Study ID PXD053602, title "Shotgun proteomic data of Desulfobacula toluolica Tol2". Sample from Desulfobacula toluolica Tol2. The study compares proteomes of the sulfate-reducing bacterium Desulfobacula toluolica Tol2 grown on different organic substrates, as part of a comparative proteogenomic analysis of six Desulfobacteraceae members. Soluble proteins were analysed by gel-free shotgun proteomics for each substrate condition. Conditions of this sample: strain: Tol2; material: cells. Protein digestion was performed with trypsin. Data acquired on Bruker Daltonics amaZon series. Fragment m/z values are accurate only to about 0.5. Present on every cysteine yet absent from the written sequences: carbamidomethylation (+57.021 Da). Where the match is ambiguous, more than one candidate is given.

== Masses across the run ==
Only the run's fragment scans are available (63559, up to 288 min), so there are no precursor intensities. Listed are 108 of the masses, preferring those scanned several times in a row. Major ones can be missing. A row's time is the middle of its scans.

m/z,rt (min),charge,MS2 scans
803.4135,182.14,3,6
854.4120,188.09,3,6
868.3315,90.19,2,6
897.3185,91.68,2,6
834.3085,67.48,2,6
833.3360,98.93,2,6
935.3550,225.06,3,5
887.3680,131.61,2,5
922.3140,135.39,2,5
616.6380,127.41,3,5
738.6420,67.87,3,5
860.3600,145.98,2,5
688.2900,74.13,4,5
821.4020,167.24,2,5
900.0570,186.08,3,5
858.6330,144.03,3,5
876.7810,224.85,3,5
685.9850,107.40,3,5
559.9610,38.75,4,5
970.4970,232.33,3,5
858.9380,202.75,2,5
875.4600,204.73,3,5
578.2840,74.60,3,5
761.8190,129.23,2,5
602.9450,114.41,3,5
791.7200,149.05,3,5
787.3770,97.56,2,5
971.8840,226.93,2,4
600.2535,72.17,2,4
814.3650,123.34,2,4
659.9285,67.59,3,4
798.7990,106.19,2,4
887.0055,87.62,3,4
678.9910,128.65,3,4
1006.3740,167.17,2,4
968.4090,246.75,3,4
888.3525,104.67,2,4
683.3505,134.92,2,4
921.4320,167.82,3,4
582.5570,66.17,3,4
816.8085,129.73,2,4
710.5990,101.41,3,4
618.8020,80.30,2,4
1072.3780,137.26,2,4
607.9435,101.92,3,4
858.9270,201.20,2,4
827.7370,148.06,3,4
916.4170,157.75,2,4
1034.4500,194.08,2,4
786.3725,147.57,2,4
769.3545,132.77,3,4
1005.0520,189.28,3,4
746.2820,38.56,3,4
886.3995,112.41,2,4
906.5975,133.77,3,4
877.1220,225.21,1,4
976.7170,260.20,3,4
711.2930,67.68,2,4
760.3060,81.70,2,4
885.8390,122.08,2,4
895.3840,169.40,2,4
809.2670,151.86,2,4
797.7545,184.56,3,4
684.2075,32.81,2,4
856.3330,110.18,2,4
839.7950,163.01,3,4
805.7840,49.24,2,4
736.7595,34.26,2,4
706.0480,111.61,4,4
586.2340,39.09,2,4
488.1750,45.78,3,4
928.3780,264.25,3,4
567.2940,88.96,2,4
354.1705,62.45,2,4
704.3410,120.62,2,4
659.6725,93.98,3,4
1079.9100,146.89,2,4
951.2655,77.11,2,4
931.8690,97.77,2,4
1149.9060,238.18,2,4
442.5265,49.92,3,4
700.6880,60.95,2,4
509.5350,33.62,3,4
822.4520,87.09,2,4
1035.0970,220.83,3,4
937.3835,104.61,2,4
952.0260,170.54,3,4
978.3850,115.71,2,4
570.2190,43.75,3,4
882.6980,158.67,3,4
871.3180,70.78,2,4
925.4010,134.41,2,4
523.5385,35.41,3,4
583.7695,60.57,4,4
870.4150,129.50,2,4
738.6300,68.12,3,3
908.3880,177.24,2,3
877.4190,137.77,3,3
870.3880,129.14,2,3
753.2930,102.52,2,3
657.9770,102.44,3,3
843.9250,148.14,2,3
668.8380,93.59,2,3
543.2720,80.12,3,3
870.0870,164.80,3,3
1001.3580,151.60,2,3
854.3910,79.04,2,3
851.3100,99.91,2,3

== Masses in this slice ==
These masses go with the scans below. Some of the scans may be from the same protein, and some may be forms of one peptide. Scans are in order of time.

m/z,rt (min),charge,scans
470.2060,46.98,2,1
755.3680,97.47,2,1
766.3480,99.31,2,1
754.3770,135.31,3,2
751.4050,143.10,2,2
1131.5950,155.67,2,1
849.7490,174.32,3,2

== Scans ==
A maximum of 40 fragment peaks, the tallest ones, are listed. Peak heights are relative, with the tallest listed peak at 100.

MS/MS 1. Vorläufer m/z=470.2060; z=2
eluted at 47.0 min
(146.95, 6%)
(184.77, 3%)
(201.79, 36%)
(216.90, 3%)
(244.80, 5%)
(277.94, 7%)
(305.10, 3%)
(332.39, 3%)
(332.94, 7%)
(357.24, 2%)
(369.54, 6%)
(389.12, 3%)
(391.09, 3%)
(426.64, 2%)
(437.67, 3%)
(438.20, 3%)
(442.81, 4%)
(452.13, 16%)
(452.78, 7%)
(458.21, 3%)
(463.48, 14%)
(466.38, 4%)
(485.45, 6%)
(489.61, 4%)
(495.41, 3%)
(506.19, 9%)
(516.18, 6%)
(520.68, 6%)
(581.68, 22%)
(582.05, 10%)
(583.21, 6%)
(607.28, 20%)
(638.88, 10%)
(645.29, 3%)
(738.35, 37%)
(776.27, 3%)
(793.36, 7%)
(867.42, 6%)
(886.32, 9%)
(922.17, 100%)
Fragment matches: 146.95 is y1; 201.79 is b2; 277.94 is y2; 305.10 is a3; 332.94 is b3; 369.54 is y6++; 391.09 is y3; 426.64 is y7++; 506.19 is y4; 607.28 is y5; 645.29 is b6-NH3; 738.35 is y6; 776.27 is b7-NH3; 793.36 is b7
Candidate sequences:
1. SNMTDIMK, very high
From: phosphoenolpyruvate carboxykinase (GTP) (pckG, K0NJX3)

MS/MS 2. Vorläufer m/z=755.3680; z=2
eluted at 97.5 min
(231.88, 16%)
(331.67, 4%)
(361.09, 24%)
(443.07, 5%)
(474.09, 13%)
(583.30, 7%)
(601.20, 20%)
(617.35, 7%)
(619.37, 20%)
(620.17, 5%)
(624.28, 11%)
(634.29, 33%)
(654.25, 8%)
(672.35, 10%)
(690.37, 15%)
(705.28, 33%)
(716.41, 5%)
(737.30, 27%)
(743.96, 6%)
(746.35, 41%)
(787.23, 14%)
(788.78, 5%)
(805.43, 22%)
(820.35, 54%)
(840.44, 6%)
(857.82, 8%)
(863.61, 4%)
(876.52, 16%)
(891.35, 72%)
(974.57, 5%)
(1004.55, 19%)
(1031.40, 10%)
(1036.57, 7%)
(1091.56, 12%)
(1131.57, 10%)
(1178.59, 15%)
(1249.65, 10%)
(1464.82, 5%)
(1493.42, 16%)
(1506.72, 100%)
Fragment matches: 231.88 is y2; 361.09 is y3; 474.09 is y4; 601.20 is b6-H2O; 617.35 is y5-NH3; 619.37 is b6; 620.17 is b6 13C; 634.29 is y5; 672.35 is b7-H2O; 690.37 is b7; 705.28 is y6; 746.35 is precursor-H2O++; 787.23 is b8-H2O; 805.43 is b8; 820.35 is y7; 876.52 is b9; 891.35 is y8; 1004.55 is y9; 1036.57 is b10; 1091.56 is y10; 1131.57 is b11-H2O; 1178.59 is y11; 1249.65 is y12
Candidate sequences:
1. LFASSIADACIEGR, very high
From: Small ribosomal subunit protein uS2 (rpsB, K0NM58)

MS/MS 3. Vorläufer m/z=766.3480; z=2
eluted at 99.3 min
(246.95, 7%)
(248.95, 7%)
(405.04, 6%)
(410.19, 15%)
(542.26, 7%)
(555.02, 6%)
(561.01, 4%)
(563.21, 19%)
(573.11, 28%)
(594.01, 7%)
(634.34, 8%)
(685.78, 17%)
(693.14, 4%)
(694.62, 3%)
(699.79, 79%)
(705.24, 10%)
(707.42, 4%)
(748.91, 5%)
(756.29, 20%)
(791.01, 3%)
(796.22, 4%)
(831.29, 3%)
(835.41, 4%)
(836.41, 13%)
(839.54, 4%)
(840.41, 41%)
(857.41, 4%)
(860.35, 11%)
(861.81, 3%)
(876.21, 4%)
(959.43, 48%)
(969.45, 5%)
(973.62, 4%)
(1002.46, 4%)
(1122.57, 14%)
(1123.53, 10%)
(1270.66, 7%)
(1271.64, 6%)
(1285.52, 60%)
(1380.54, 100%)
Fragment matches: 246.95 is y2; 405.04 is b3; 410.19 is y3; 563.21 is b5; 573.11 is y4; 699.79 is b12++; 840.41 is y7; 860.35 is b8; 959.43 is b9; 969.45 is y8; 1122.57 is b10; 1123.53 is b10 13C; 1285.52 is b11; 1380.54 is b12-H2O
Candidate sequences:
1. KEFGTEPAVYYID, very high
From: PadC1: phenylacetyl-CoA:acceptor oxidoreductase, subunit C (padC1, K0NFD2)

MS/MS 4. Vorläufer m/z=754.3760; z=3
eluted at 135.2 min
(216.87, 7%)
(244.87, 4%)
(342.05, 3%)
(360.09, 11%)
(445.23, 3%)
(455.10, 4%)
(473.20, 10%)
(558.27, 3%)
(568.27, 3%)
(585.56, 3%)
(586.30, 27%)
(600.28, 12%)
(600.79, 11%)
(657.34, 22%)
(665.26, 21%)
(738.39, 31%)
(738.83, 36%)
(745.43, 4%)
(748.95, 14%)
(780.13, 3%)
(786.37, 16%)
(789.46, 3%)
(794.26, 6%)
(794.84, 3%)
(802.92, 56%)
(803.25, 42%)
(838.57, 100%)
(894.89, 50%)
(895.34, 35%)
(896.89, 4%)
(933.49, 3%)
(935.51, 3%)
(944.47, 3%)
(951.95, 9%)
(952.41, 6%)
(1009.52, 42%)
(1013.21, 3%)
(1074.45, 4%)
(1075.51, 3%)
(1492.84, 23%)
Fragment matches: 342.05 is b3-H2O; 360.09 is b3; 445.23 is a4; 455.10 is b4-H2O; 473.20 is b4; 558.27 is a5; 568.27 is b5-H2O; 586.30 is b5; 600.28 is y11++; 657.34 is b6; 665.26 is y12++; 738.83 is y13++; 786.37 is b7; 802.92 is y14++; 838.57 is y15++; 894.89 is y16++; 933.49 is b8; 951.95 is y17++; 1074.45 is y19++
Candidate sequences:
1. IMDLLAEFEPVSSVNRPSEK, high
From: Phasin domain-containing protein (TOL2_C36910, K0NP17)

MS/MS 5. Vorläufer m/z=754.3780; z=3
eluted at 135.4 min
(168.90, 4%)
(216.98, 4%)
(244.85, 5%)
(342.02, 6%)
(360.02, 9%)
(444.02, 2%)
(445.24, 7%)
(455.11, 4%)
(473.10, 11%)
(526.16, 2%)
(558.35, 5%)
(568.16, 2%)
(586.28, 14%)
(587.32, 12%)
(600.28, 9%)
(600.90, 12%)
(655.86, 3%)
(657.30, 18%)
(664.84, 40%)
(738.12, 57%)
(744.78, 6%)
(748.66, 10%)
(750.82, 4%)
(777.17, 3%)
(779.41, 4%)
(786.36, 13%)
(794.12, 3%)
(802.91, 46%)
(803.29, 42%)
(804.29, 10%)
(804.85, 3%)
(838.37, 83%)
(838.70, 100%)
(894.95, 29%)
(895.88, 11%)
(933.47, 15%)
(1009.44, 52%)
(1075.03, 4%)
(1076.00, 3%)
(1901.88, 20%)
The same precursor as scan 4 and at about the same time. The peaks in common include scan 4's b6, b7, b8, y11++, y12++, y14++, y15++ and y16++.
Fragment matches: 216.98 is a2; 244.85 is b2; 342.02 is b3-H2O; 360.02 is b3; 445.24 is a4; 455.11 is b4-H2O; 473.10 is b4; 558.35 is a5; 568.16 is b5-H2O; 586.28 is b5; 600.28 is y11++; 655.86 is y12-H2O++; 657.30 is b6; 664.84 is y12++; 738.12 is y13++; 748.66 is precursor-H2O+++; 786.36 is b7; 794.12 is y14-H2O++; 802.91 is y14++; 838.70 is y15++; 894.95 is y16++; 933.47 is b8; 1009.44 is y18++; 1075.03 is y19++; 1901.88 is y17
Candidate sequences:
1. IMDLLAEFEPVSSVNRPSEK, high
From: Phasin domain-containing protein (TOL2_C36910, K0NP17)

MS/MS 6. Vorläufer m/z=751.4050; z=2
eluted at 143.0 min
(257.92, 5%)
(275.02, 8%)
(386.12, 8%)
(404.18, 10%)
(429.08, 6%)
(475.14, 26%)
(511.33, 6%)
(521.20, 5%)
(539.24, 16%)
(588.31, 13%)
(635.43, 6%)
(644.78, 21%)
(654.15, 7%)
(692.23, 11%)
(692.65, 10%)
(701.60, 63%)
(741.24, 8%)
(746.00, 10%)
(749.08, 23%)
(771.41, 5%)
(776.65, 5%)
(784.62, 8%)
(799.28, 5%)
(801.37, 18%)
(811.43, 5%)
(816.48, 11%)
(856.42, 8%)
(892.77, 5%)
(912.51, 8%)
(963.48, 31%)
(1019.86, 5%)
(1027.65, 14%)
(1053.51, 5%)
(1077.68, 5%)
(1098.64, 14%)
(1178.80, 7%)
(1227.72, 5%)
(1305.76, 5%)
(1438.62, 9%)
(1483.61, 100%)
Fragment matches: 275.02 is y2; 386.12 is y3-H2O; 404.18 is y3; 475.14 is y4; 511.33 is a5; 521.20 is b5-H2O; 539.24 is b5; 588.31 is y5; 701.60 is y6; 799.28 is y7-NH3; 801.37 is b7; 816.48 is y7; 963.48 is y8; 1027.65 is b9; 1098.64 is b10; 1227.72 is b11; 1305.76 is y11
Candidate sequences:
1. VPQTLFDILAEQK, very high
From: phosphoenolpyruvate carboxykinase (GTP) (pckG, K0NJX3)

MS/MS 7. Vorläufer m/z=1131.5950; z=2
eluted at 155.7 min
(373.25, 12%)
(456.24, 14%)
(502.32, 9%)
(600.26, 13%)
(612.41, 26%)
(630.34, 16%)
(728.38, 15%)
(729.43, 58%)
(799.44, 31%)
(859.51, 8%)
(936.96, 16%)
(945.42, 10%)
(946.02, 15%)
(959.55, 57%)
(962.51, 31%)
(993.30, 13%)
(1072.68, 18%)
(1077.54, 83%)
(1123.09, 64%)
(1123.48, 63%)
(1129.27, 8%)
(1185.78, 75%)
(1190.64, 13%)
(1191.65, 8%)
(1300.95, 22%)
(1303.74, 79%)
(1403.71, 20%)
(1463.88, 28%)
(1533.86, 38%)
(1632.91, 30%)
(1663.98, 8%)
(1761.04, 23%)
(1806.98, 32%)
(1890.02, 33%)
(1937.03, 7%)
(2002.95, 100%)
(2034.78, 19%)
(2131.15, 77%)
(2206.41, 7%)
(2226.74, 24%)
Fragment matches: 373.25 is y3; 456.24 is b4; 502.32 is y4; 600.26 is b6; 612.41 is y5-H2O; 630.34 is y5; 728.38 is b8; 729.43 is y6; 799.44 is b9; 945.42 is b10-NH3 or b18++; 959.55 is y8; 962.51 is b10; 1072.68 is y9; 1077.54 is b11; 1123.48 is precursor-NH3++; 1185.78 is y10; 1190.64 is b12; 1191.65 is b12 13C; 1300.95 is y11; 1303.74 is b13; 1463.88 is y12; 1533.86 is b15; 1632.91 is b16; 1761.04 is b17; 1806.98 is y17; 1890.02 is b18; 2002.95 is b19; 2131.15 is b20
Candidate sequences:
1. KVVEGSGAAYDLITEVQELKL, very high
From: YCII-related domain-containing protein (TOL2_C18040, K0NGC9)

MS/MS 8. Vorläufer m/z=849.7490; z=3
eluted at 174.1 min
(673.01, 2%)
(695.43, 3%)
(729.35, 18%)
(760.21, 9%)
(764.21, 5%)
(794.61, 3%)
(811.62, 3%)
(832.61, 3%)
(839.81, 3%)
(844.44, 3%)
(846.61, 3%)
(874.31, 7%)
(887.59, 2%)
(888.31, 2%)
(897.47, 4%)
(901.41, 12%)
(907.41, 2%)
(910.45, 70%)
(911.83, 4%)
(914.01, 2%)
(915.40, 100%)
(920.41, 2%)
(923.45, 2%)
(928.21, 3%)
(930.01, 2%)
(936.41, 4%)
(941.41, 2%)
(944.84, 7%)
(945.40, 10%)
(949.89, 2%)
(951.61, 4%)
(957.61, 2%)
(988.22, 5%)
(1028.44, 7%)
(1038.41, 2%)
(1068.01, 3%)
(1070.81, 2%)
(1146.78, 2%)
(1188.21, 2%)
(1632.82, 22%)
Fragment matches: 729.35 is y7; 760.21 is b15++; 844.44 is y17++; 897.47 is y9-H2O; 901.41 is b18-H2O++ or b18-NH3++; 910.45 is b18++; 915.40 is y9; 945.40 is y19++; 1028.44 is y10; 1068.01 is y21++; 1632.82 is b16
Candidate sequences:
1. LEGIFVNSDGIGFGIIDAPDAEAAR, high
From: YCII-related domain-containing protein (TOL2_C18040, K0NGC9)

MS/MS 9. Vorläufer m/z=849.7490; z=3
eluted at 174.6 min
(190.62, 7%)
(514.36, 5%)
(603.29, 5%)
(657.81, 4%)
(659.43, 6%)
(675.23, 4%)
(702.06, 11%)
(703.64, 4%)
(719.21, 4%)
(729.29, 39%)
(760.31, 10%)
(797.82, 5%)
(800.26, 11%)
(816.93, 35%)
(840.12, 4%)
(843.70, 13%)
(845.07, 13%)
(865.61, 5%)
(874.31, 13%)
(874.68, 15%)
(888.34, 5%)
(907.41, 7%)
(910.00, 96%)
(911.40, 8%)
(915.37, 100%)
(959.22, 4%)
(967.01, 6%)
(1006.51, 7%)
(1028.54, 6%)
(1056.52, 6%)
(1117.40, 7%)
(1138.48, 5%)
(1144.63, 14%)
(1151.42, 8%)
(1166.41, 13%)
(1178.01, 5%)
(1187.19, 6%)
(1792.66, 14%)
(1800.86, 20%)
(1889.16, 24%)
Same precursor as scan 8. Shared peaks include that scan's b15++, b18++, y7, y9 and y10.
Fragment matches: 659.43 is b6; 675.23 is b13++; 702.06 is y14++; 703.64 is b14++; 729.29 is y7; 760.31 is b15++; 800.26 is y8; 816.93 is b16++; 843.70 is precursor-H2O+++; 865.61 is b17-H2O++; 874.68 is b17++; 888.34 is y18++; 910.00 is b18++; 915.37 is y9; 1028.54 is y10; 1151.42 is b23++; 1178.01 is b24-H2O++; 1187.19 is b24++; 1800.86 is b18-H2O; 1889.16 is y19
Candidate sequences:
1. LEGIFVNSDGIGFGIIDAPDAEAAR, high
From: YCII-related domain-containing protein (TOL2_C18040, K0NGC9)

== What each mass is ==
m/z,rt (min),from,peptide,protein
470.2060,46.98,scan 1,SNMTDIMK,pckG
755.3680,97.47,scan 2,LFASSIADACIEGR,rpsB
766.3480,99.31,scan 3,KEFGTEPAVYYID,padC1
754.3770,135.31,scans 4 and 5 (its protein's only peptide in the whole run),IMDLLAEFEPVSSVNRPSEK,Phasin domain-containing protein (K0NP17) (rests on one peptide)
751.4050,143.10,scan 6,VPQTLFDILAEQK,pckG
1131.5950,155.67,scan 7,KVVEGSGAAYDLITEVQELKL,YCII-related domain-containing protein (K0NGC9)
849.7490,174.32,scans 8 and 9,LEGIFVNSDGIGFGIIDAPDAEAAR,YCII-related domain-containing protein (K0NGC9)

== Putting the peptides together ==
- Scans 1 and 6: 2 peptides of phosphoenolpyruvate carboxykinase (GTP) (pckG, K0NJX3). These scans cover residues 139-146 and 619-631 of its 652 residues.
- Scans 7, 8 and 9: 2 peptides of YCII-related domain-containing protein (TOL2_C18040, K0NGC9). These scans cover residues 42-87 of its 87 residues.